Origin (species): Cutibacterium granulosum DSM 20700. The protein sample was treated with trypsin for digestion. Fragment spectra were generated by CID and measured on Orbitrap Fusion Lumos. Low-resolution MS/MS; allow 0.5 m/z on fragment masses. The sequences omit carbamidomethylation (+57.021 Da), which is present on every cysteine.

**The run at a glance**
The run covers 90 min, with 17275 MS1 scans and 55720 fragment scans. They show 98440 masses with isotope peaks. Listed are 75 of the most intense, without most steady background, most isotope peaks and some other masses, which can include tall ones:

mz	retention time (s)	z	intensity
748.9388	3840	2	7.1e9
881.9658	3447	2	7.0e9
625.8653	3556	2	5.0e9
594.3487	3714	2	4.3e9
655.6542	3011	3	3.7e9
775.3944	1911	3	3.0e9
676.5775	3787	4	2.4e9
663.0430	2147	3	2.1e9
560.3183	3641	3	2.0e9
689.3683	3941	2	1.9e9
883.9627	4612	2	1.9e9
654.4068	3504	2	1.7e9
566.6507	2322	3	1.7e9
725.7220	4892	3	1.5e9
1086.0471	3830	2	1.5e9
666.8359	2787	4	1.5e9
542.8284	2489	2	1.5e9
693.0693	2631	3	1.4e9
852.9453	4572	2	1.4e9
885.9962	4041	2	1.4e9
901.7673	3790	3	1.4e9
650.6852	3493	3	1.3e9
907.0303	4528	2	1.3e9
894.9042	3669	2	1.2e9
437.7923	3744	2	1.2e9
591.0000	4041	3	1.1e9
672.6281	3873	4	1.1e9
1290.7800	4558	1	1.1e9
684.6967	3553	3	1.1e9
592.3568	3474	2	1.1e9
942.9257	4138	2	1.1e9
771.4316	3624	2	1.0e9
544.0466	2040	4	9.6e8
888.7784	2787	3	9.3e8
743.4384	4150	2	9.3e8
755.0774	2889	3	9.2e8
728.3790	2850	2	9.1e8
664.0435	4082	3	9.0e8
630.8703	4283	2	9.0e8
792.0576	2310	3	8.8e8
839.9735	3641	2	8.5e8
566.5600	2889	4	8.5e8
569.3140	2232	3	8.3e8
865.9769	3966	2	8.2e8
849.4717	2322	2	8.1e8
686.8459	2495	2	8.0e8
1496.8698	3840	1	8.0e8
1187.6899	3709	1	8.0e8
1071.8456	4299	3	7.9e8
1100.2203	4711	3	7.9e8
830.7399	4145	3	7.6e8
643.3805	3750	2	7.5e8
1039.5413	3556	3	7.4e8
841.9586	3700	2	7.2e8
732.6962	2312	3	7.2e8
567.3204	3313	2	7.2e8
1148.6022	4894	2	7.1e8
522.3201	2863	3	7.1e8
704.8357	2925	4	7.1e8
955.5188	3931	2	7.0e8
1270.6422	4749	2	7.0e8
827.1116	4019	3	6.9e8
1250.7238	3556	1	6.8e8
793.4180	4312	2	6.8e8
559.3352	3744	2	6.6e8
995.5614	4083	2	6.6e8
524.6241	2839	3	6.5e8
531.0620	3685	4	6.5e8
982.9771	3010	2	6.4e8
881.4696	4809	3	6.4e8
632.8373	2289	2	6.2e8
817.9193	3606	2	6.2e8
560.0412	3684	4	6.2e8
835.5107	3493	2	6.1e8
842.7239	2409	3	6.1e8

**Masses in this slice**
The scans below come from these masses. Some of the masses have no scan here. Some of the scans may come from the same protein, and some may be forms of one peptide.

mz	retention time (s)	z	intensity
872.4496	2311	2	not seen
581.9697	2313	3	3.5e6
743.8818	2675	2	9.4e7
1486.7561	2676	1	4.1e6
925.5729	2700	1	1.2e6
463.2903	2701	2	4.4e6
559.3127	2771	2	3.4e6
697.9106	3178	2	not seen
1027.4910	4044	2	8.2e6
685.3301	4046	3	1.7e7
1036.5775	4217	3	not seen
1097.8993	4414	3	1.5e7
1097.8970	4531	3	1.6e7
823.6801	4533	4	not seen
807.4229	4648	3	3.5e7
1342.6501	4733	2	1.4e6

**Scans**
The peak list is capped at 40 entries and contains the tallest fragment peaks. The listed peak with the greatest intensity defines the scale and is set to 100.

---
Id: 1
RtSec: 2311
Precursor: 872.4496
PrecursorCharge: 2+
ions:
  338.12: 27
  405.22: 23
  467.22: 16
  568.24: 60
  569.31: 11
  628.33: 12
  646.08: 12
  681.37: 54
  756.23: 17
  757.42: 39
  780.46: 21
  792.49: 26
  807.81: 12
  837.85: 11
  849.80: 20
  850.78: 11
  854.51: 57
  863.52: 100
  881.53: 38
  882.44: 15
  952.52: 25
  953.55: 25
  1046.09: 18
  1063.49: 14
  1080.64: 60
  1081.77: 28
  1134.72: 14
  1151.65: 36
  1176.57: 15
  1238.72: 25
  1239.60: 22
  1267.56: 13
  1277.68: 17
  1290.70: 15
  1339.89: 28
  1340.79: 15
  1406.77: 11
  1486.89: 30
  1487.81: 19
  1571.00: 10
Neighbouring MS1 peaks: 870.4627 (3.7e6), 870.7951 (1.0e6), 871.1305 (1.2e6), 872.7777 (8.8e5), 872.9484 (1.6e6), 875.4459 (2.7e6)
Peak annotations: y2 +YR 338.12; y3 +E 467.22; y4 +T 568.24; y5 +L 681.37; y6 +V 780.46; y7 +T 881.53; y8 +A 952.52; y9 +Q 1080.64; y10 +A 1151.65; y11 +S 1238.72; y12 +T 1339.89; y13 +F 1486.89; b3 +EKF 405.22; b7 792.49; b10 +ATV 1063.49; b11 +L 1176.57; b12 +T 1277.68; b13 +E 1406.77; precursor-H2O²⁺ 863.52; y4 iso1 569.31; y7 iso1 882.44; y9 iso1 1081.77; y11 iso1 1239.60; y12 iso1 1340.79; y13 iso1 1487.81
Interpretation: EKFTSAQATVLTEYR
Probability: 0.99

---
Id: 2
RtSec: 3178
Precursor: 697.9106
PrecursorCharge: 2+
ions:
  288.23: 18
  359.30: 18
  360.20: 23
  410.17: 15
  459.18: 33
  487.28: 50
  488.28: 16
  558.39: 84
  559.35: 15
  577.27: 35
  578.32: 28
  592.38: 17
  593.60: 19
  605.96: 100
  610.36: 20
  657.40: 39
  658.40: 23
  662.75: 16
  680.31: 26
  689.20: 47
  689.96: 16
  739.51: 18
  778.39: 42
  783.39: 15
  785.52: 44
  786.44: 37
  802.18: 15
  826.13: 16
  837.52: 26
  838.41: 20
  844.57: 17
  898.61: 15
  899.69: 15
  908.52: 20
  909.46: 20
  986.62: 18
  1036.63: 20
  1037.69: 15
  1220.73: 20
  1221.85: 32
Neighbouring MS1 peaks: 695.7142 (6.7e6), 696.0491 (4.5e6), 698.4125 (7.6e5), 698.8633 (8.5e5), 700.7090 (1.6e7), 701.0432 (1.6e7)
Peak annotations: y2 +LR 288.23; y3 +A 359.30; y4 +Q 487.28; y5 +A 558.39; y6 +V 657.40; y7 +Q 785.52; y8 +L 898.61; y11²⁺ +PAS 577.27; y12²⁺ +G 605.96; y13²⁺ +L 662.75; b5 410.17; b7 +SL 610.36; b9 +QV 837.52; b10 +A 908.52; b11 +Q 1036.63; b13 +AL 1220.73; b7-H2O 592.38; precursor-H2O²⁺ 689.20; y4 iso1 488.28; y5 iso1 559.35; b11 iso1 1037.69
Interpretation: ALGPASLQVAQALR
Probability: 0.99

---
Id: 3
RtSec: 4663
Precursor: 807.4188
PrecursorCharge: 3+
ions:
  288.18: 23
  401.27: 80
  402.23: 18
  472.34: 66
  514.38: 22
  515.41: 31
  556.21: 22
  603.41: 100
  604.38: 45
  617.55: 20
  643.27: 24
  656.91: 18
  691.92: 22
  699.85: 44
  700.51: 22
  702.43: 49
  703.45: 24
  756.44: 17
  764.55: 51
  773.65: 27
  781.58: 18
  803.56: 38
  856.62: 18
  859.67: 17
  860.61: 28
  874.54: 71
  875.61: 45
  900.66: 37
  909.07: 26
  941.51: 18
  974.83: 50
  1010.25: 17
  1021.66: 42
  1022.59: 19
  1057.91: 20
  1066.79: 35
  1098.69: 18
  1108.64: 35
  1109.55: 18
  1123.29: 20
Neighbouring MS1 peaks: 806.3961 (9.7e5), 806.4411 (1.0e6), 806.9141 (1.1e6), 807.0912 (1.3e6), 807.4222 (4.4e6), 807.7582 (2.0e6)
Peak annotations: y2 +LR 288.18; y3 +L 401.27; y4 +A 472.34; y5 +M 603.41; y6 +V 702.43; y7 +T 803.56; y8 +A 874.54; y9 +F 1021.66; y10 +S 1108.64; b6 643.27; b7 +L 756.44; b10 +GGA 941.51; b15²⁺ 699.85; b16²⁺ +F 773.65; b18²⁺ +AT 859.67; b19²⁺ +V 909.07; b20²⁺ +M 974.83; b21²⁺ +A 1010.25; b22²⁺ +L 1066.79; b23²⁺ +L 1123.29; y8-H2O 856.62; b16-H2O²⁺ 764.55; y3 iso1 402.23; y5 iso1 604.38; y6 iso1 703.45; y8 iso1 875.61; y9 iso1 1022.59; y10 iso1 1109.55
Interpretation: SM(+15.99)TGHLLGGAGALESFATVMALLR isolated at M+1
Probability: 0.90

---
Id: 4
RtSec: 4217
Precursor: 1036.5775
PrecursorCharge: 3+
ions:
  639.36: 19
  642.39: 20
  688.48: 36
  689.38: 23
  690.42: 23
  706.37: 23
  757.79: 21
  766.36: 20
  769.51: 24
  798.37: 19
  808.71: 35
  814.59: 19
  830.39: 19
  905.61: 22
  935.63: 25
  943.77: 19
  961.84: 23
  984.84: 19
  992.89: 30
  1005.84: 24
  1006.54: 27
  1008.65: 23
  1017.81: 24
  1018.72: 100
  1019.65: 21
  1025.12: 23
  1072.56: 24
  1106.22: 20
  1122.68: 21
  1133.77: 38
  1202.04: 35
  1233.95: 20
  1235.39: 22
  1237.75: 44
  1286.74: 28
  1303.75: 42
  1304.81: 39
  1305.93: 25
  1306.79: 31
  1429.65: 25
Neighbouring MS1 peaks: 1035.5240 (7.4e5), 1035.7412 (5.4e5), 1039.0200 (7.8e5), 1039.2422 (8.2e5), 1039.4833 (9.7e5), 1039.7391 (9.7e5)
Peak annotations: y6 642.39; y12 1286.74; y15²⁺ +TLD 808.71; y17²⁺ +GH 905.61; y18²⁺ +L 961.84; y19²⁺ +L 1018.72; y24²⁺ 1202.04; y25²⁺ +A 1237.75; b12 1072.56; b23²⁺ 1133.77; b25²⁺ +TV 1233.95
Interpretation: AALLQHAGGGPVLLGHTLDDQ(+0.98)AETVLLGLAR
Probability: 0.45
Runners-up: something else (0.55)

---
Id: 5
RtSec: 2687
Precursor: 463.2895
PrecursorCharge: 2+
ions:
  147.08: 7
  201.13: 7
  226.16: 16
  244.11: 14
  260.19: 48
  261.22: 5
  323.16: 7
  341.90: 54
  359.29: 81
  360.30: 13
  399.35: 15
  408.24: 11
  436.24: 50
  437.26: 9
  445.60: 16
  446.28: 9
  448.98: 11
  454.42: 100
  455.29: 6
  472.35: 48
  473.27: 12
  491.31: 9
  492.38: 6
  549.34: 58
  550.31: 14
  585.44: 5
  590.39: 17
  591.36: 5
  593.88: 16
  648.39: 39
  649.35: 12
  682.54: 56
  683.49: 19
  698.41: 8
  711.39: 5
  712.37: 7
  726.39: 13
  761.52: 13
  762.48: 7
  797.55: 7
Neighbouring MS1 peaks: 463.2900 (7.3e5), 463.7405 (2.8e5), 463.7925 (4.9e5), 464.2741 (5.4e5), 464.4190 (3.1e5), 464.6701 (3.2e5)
Peak annotations: y1 +K 147.08; y2 +I 260.19; y3 +V 359.29; y4 +L 472.35; y5 +L 585.44; y6 +P 682.54; y6²⁺ 341.90; b2 +EN 244.11; b2-H2O 226.16; b3-H2O 323.16; b4-H2O 436.24; b5-H2O 549.34; b6-H2O 648.39; b7-H2O 761.52; precursor-H2O²⁺ 454.42; y3 iso1 360.30; y4 iso1 473.27; y6 iso1 683.49
Interpretation: ENPLLVIK
Probability: 0.99

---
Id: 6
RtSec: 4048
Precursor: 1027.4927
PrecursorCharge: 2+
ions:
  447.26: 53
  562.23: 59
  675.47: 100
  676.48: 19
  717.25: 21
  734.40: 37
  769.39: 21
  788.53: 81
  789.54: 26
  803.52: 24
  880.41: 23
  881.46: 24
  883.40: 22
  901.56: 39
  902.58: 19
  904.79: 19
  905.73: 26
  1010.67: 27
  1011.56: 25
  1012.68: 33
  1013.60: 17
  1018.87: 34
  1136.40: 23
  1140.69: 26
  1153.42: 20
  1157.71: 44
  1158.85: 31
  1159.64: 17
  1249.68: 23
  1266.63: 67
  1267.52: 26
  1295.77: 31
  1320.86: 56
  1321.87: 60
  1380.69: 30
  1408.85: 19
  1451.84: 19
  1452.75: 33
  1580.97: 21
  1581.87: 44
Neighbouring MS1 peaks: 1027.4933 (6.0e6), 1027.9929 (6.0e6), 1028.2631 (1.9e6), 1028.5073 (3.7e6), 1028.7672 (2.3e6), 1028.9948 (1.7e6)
Peak annotations: y3 +HYK 447.26; y4 +D 562.23; y5 +L 675.47; y6 +I 788.53; y7 +I 901.56; y9 +QQ 1157.71; y10 +Y 1320.86; y11 +M 1451.84; y12 +E 1580.97; b6 734.40; b9 +YQQ 1153.42; b10 +I 1266.63; y9-NH3 1140.69; b6-NH3 717.25; b7-NH3 880.41; b10-NH3 1249.68; precursor-H2O²⁺ 1018.87; y5 iso1 676.48; y6 iso1 789.54; y7 iso1 902.58; y9 iso1 1158.85; b10 iso1 1267.52
Interpretation: MNVEEMYQQIILDHYK
Probability: 0.99

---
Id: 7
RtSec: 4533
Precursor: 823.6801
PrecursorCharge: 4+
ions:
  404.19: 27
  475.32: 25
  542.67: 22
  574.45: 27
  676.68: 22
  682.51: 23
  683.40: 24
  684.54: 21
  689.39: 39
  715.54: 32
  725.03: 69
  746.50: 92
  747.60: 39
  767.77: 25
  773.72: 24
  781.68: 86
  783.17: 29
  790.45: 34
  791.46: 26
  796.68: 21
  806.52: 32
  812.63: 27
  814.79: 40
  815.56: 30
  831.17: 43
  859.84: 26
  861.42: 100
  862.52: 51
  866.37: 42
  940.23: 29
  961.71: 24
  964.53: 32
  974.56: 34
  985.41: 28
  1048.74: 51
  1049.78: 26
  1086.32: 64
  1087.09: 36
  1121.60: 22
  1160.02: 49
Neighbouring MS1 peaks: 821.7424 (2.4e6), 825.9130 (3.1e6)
Peak annotations: y4 404.19; y5 +A 475.32; y6 +V 574.45; y7 +D 689.39; y8 +G 746.50; y9 +N(+0.98) 861.42; y10 +I 974.56; y11 +F 1121.60; y18²⁺ 866.37; b14²⁺ 725.03; b15²⁺ +L 781.68; b16²⁺ +V 831.17; b17²⁺ +G 859.84; b22²⁺ 1086.32; b23²⁺ +F 1160.02; y8 iso1 747.60; y9 iso1 862.52
Interpretation: IAVHEAGIDGLDEQLVGPTALAFIN(+0.98)GDVADAAK
Probability: 0.90

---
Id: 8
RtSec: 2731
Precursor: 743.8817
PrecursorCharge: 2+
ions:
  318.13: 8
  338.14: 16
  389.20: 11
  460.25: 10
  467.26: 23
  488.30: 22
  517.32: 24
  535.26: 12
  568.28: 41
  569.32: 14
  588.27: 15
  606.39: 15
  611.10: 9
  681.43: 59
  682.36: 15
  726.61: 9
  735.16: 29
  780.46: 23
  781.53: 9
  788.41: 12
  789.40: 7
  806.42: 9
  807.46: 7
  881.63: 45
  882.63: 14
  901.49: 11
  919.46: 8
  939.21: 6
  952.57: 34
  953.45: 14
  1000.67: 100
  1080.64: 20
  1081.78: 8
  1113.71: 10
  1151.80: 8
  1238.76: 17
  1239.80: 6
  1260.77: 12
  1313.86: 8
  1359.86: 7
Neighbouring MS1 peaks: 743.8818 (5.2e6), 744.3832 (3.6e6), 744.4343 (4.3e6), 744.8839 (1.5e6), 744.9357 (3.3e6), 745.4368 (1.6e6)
Against scan 1, the neutral mass is about 257.14 Da lighter. The peaks in common include scan 1's y4, y5, y6, y7, y8, y9, y10 and y11. Shifted by that mass: scan 1's b7 to 535.26 (b5 here), b10 to 806.42 (b8 here), b11 to 919.46 (b9 here).
Peak annotations: y2 +YR 338.14; y3 +E 467.26; y4 +T 568.28; y5 +L 681.43; y6 +V 780.46; y7 +T 881.63; y8 +A 952.57; y9 +Q 1080.64; y10 +A 1151.80; y11 +S 1238.76; b5 535.26; b6 +A 606.39; b8 +TV 806.42; b9 +L 919.46; y11-H2O²⁺ 611.10; b3-H2O 318.13; b4-H2O 389.20; b5-H2O 517.32; b6-H2O 588.27; b8-H2O 788.41; b9-H2O 901.49; precursor-H2O²⁺ 735.16; y4 iso1 569.32; y5 iso1 682.36; y6 iso1 781.53; y7 iso1 882.63; y8 iso1 953.45; y9 iso1 1081.78; y11 iso1 1239.80
Interpretation: FTSAQATVLTEYR
Probability: 0.99

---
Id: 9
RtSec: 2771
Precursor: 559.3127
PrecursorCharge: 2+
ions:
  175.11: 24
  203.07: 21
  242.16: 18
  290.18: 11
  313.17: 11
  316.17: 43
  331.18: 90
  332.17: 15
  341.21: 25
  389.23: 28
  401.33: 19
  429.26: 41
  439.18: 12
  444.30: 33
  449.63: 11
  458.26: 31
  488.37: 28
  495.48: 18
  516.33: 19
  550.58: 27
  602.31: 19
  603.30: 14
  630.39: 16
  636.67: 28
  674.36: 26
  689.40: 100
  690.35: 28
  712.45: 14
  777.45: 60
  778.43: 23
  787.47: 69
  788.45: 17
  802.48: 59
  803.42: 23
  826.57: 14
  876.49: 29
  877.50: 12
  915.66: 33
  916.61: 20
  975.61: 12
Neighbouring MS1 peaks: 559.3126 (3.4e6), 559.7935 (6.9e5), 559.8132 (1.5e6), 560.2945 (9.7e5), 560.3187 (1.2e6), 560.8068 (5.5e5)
Peak annotations: y3 +PSK 331.18; y4 +L 444.30; y6 +DA 630.39; y6²⁺ 316.17; y7 +F 777.45; y7²⁺ 389.23; y8 +V 876.49; y9 +V 975.61; b3 +AAV 242.16; b4 +V 341.21; b7 +FDA 674.36; b8 +L 787.47; y3-H2O or a4 313.17; b5 or y9²⁺ 488.37; precursor-H2O²⁺ 550.58; y7 iso1 778.43; b8 iso1 788.45; y8 iso1 877.50
Interpretation: AAVVFDALPSK
Probability: 0.85
Runners-up: something else (0.15)

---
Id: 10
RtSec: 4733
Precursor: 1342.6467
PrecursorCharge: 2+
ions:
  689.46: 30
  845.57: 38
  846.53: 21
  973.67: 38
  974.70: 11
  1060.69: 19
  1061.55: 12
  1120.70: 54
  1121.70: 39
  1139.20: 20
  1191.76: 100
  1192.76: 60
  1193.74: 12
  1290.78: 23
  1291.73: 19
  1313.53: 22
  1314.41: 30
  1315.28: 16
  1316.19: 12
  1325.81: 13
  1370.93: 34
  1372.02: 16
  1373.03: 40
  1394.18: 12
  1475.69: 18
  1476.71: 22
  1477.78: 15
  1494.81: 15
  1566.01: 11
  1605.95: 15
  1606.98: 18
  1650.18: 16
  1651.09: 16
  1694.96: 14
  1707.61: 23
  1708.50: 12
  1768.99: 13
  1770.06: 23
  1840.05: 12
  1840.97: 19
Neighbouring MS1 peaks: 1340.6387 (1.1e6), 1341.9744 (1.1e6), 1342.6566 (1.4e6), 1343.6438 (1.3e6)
Peak annotations: y6 689.46; y8 +GV 845.57; y9 +Q 973.67; y10 +F 1120.70; y11 +A 1191.76; y12 +V 1290.78; y15 +EDA 1605.95; y16 +Y 1768.99; y17 +A 1840.05; y24²⁺ 1314.41; b14-H2O 1475.69; y14 or b14-NH3 1476.71; y8 iso1 846.53; y9 iso1 974.70; y10 iso1 1121.70; y11 iso1 1192.76; y12 iso1 1291.73; y15 iso1 1606.98
Interpretation: GTISLDEEAYEDAVAFQGVAQLMAR
Probability: 0.90

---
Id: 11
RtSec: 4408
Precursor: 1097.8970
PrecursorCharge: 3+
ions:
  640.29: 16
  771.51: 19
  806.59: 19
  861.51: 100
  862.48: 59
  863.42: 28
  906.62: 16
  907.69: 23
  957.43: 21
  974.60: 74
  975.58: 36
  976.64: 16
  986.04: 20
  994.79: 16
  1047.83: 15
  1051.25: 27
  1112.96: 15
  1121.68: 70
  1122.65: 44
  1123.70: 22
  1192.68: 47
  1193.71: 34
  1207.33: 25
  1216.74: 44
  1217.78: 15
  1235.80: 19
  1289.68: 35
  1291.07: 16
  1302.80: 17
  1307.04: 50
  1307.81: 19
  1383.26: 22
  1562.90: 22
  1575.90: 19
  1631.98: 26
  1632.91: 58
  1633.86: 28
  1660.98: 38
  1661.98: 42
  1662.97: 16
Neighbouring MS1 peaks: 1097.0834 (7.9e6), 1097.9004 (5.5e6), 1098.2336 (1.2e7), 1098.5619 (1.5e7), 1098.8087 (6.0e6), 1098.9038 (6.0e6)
The same neutral mass as scan 7, at another charge, but 2 min earlier. Shared peaks include scan 7's y9, y10 and y11.
Peak annotations: y9 861.51; y10 +I 974.60; y11 +F 1121.68; y12 +A 1192.68; y17 1631.98; y21²⁺ 1051.25; b9 906.62; b16 1660.98; b24-H2O²⁺ 1207.33; y9 iso1 862.48; y10 iso1 975.58; y11 iso1 1122.65; b16 iso1 1661.98
Interpretation: IAVHEAGIDGLDEQLVGPTALAFIN(+0.98)GDVADAAK
Probability: 0.80
Runners-up: something else (0.20)

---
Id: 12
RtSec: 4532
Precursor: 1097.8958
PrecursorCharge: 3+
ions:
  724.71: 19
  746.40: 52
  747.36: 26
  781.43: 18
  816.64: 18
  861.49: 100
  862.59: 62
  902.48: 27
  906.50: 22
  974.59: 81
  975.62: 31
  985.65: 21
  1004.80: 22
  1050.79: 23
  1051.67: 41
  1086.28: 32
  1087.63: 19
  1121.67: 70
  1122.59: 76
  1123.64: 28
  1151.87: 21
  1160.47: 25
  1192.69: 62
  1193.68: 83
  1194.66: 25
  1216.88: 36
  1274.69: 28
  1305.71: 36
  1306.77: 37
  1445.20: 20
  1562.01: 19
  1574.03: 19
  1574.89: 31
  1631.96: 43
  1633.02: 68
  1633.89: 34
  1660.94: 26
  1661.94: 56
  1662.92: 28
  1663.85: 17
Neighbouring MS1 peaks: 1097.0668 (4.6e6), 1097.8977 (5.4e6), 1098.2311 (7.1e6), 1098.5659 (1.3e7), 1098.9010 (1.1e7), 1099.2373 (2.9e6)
The same neutral mass as scan 7, in a different charge state and at about the same time. Shared peaks include that scan's b15²⁺, b22²⁺, y8, y9, y10 and y11.
Peak annotations: y8 746.40; y9 +N(+0.98) 861.49; y10 +I 974.59; y11 +F 1121.67; y12 +A 1192.69; y13 +L 1305.71; y16 +PTA 1574.89; y17 +G 1631.96; y17²⁺ 816.64; y24²⁺ 1193.68; b9 906.50; b15 1562.01; b15²⁺ 781.43; b16 +V 1660.94; b21²⁺ 1050.79; b22²⁺ +A 1086.28; b29²⁺ 1445.20; y8 iso1 747.36; y9 iso1 862.59; y10 iso1 975.62; y13 iso1 1306.77
Interpretation: IAVHEAGIDGLDEQLVGPTALAFIN(+0.98)GDVADAAK
Probability: 0.80
Runners-up: something else (0.20)

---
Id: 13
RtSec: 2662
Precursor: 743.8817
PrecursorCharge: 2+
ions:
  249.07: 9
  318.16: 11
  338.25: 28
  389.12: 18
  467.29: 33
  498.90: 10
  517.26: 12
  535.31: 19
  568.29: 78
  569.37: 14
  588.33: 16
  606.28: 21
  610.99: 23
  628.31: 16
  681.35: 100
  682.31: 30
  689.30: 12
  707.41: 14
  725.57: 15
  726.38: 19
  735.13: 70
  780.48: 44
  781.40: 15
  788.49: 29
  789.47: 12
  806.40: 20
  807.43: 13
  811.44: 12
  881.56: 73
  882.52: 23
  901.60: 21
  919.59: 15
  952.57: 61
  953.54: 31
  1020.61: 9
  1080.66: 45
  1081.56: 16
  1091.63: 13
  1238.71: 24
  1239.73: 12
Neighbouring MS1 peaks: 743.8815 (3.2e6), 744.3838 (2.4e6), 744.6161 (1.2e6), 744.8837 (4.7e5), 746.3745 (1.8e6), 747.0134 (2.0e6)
Same precursor as scan 8. Shared peaks include that scan's y3, y4, y5, y6, y7, y8, y9 and y11.
Peak annotations: y2 +YR 338.25; y3 +E 467.29; y4 +T 568.29; y5 +L 681.35; y6 +V 780.48; y7 +T 881.56; y8 +A 952.57; y9 +Q 1080.66; y11 +SA 1238.71; b2 +FT 249.07; b5 +SAQ 535.31; b6 +A 606.28; b7 +T 707.41; b8 +V 806.40; b9 +L 919.59; b10 +T 1020.61; y11-H2O²⁺ 610.99; b3-H2O 318.16; b5-H2O 517.26; b6-H2O 588.33; b7-H2O 689.30; b8-H2O 788.49; b9-H2O 901.60; precursor-H2O²⁺ 735.13; y4 iso1 569.37; y5 iso1 682.31; y6 iso1 781.40; b8 iso1 807.43; y7 iso1 882.52; y8 iso1 953.54; y9 iso1 1081.56; y11 iso1 1239.73
Interpretation: FTSAQATVLTEYR
Probability: 0.99

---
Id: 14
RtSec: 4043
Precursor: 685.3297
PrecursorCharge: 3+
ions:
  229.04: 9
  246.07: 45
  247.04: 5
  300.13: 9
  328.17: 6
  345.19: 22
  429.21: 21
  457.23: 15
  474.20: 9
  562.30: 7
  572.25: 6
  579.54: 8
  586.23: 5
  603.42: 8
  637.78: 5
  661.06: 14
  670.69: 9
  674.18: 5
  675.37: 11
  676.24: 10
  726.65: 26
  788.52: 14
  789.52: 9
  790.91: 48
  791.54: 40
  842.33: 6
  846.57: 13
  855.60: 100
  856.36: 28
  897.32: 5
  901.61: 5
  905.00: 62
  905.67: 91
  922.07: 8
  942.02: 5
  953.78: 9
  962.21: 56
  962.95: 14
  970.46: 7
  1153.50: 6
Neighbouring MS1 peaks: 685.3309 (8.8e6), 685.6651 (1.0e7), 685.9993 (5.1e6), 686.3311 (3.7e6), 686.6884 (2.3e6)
The same neutral mass as scan 6, in a different charge state and at about the same time. Shared peaks include scan 6's b9, y4, y5, y6 and y7.
Peak annotations: y4 562.30; y5 +L 675.37; y6 +I 788.52; y7 +I 901.61; y9²⁺ +QQ 579.54; y10²⁺ +Y 661.06; y11²⁺ +M 726.65; y12²⁺ +E 790.91; y13²⁺ +E 855.60; y14²⁺ +V 905.00; y15²⁺ +N 962.21; b2 +MN 246.07; b3 +V 345.19; b4 +E 474.20; b7 +EMY 897.32; b9 +QQ 1153.50; y3-H2O 429.21; y13-H2O²⁺ 846.57; b2-NH3 229.04; b3-NH3 328.17; b4-NH3 457.23; b5-NH3 586.23; y6 iso1 789.52
Interpretation: MNVEEMYQQIILDHYK
Probability: 0.99

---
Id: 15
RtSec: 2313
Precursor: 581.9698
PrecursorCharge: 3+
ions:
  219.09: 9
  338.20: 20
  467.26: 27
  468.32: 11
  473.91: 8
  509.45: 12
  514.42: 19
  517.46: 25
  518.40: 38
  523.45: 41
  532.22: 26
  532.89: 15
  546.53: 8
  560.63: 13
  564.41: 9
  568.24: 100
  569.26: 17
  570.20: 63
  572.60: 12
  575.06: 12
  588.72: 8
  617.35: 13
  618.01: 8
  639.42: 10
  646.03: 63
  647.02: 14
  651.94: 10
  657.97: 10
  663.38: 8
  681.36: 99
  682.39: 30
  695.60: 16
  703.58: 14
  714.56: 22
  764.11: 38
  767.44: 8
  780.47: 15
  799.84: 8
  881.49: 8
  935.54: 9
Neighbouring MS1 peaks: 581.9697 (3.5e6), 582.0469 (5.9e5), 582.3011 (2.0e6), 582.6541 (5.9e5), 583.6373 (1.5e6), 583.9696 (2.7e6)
Same neutral mass as scan 1, at another charge and at about the same time. The peaks in common include scan 1's y2, y3, y4, y5, y6 and y7.
Peak annotations: y2 +YR 338.20; y3 +E 467.26; y4 +T 568.24; y5 +L 681.36; y6 +V 780.47; y7 +T 881.49; b11²⁺ 588.72; b12²⁺ +T 639.42; y5-H2O 663.38; y8-NH3 935.54; b9-H2O²⁺ 473.91; b10-H2O²⁺ 523.45; y3 iso1 468.32; y4 iso1 569.26; y5 iso1 682.39
Interpretation: EKFTSAQATVLTEYR
Probability: 0.90

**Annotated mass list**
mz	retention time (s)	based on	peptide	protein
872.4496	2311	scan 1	EKFTSAQATVLTEYR	rplJ
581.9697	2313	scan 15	EKFTSAQATVLTEYR	rplJ
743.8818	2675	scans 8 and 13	FTSAQATVLTEYR	rplJ
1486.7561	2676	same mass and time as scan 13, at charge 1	FTSAQATVLTEYR	rplJ
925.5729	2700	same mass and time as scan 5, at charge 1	ENPLLVIK	rplJ
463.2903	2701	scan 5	ENPLLVIK	rplJ
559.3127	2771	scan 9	AAVVFDALPSK	rplJ
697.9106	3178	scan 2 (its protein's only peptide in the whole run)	ALGPASLQVAQALR	tilS (rests on one peptide)
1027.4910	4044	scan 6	MNVEEMYQQIILDHYK	NifU-like protein (U1GP35)
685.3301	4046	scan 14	MNVEEMYQQIILDHYK	NifU-like protein (U1GP35)
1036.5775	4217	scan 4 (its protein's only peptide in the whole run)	AALLQHAGGGPVLLGHTLDDQ(+0.98)AETVLLGLAR (only a guess)	tilS, if the peptide is right (rests on one peptide)
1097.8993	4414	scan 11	IAVHEAGIDGLDEQLVGPTALAFIN(+0.98)GDVADAAK (uncertain)	rplJ, if the peptide is right
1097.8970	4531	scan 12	IAVHEAGIDGLDEQLVGPTALAFIN(+0.98)GDVADAAK (uncertain)	rplJ, if the peptide is right
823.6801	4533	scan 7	IAVHEAGIDGLDEQLVGPTALAFIN(+0.98)GDVADAAK	rplJ
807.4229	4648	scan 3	SM(+15.99)TGHLLGGAGALESFATVMALLR isolated at M+1	3-oxoacyl-ACP synthase (A0A9X5LSS4)
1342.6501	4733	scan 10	GTISLDEEAYEDAVAFQGVAQLMAR	NifU-like protein (U1GP35)

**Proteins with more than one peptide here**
- Scans 1, 5, 7, 8, 9, 13 and 15: 5 peptides of Large ribosomal subunit protein uL10 (rplJ, U1GA33). These scans cover residues 15-29, 59-91, 99-106 and 147-157 of its 203 residues. Scans 11 and 12 may belong here too.
- Scans 6, 10 and 14: 2 peptides of NifU-like protein (H641_00277, U1GP35). These scans cover residues 1-16 and 100-124 of its 159 residues.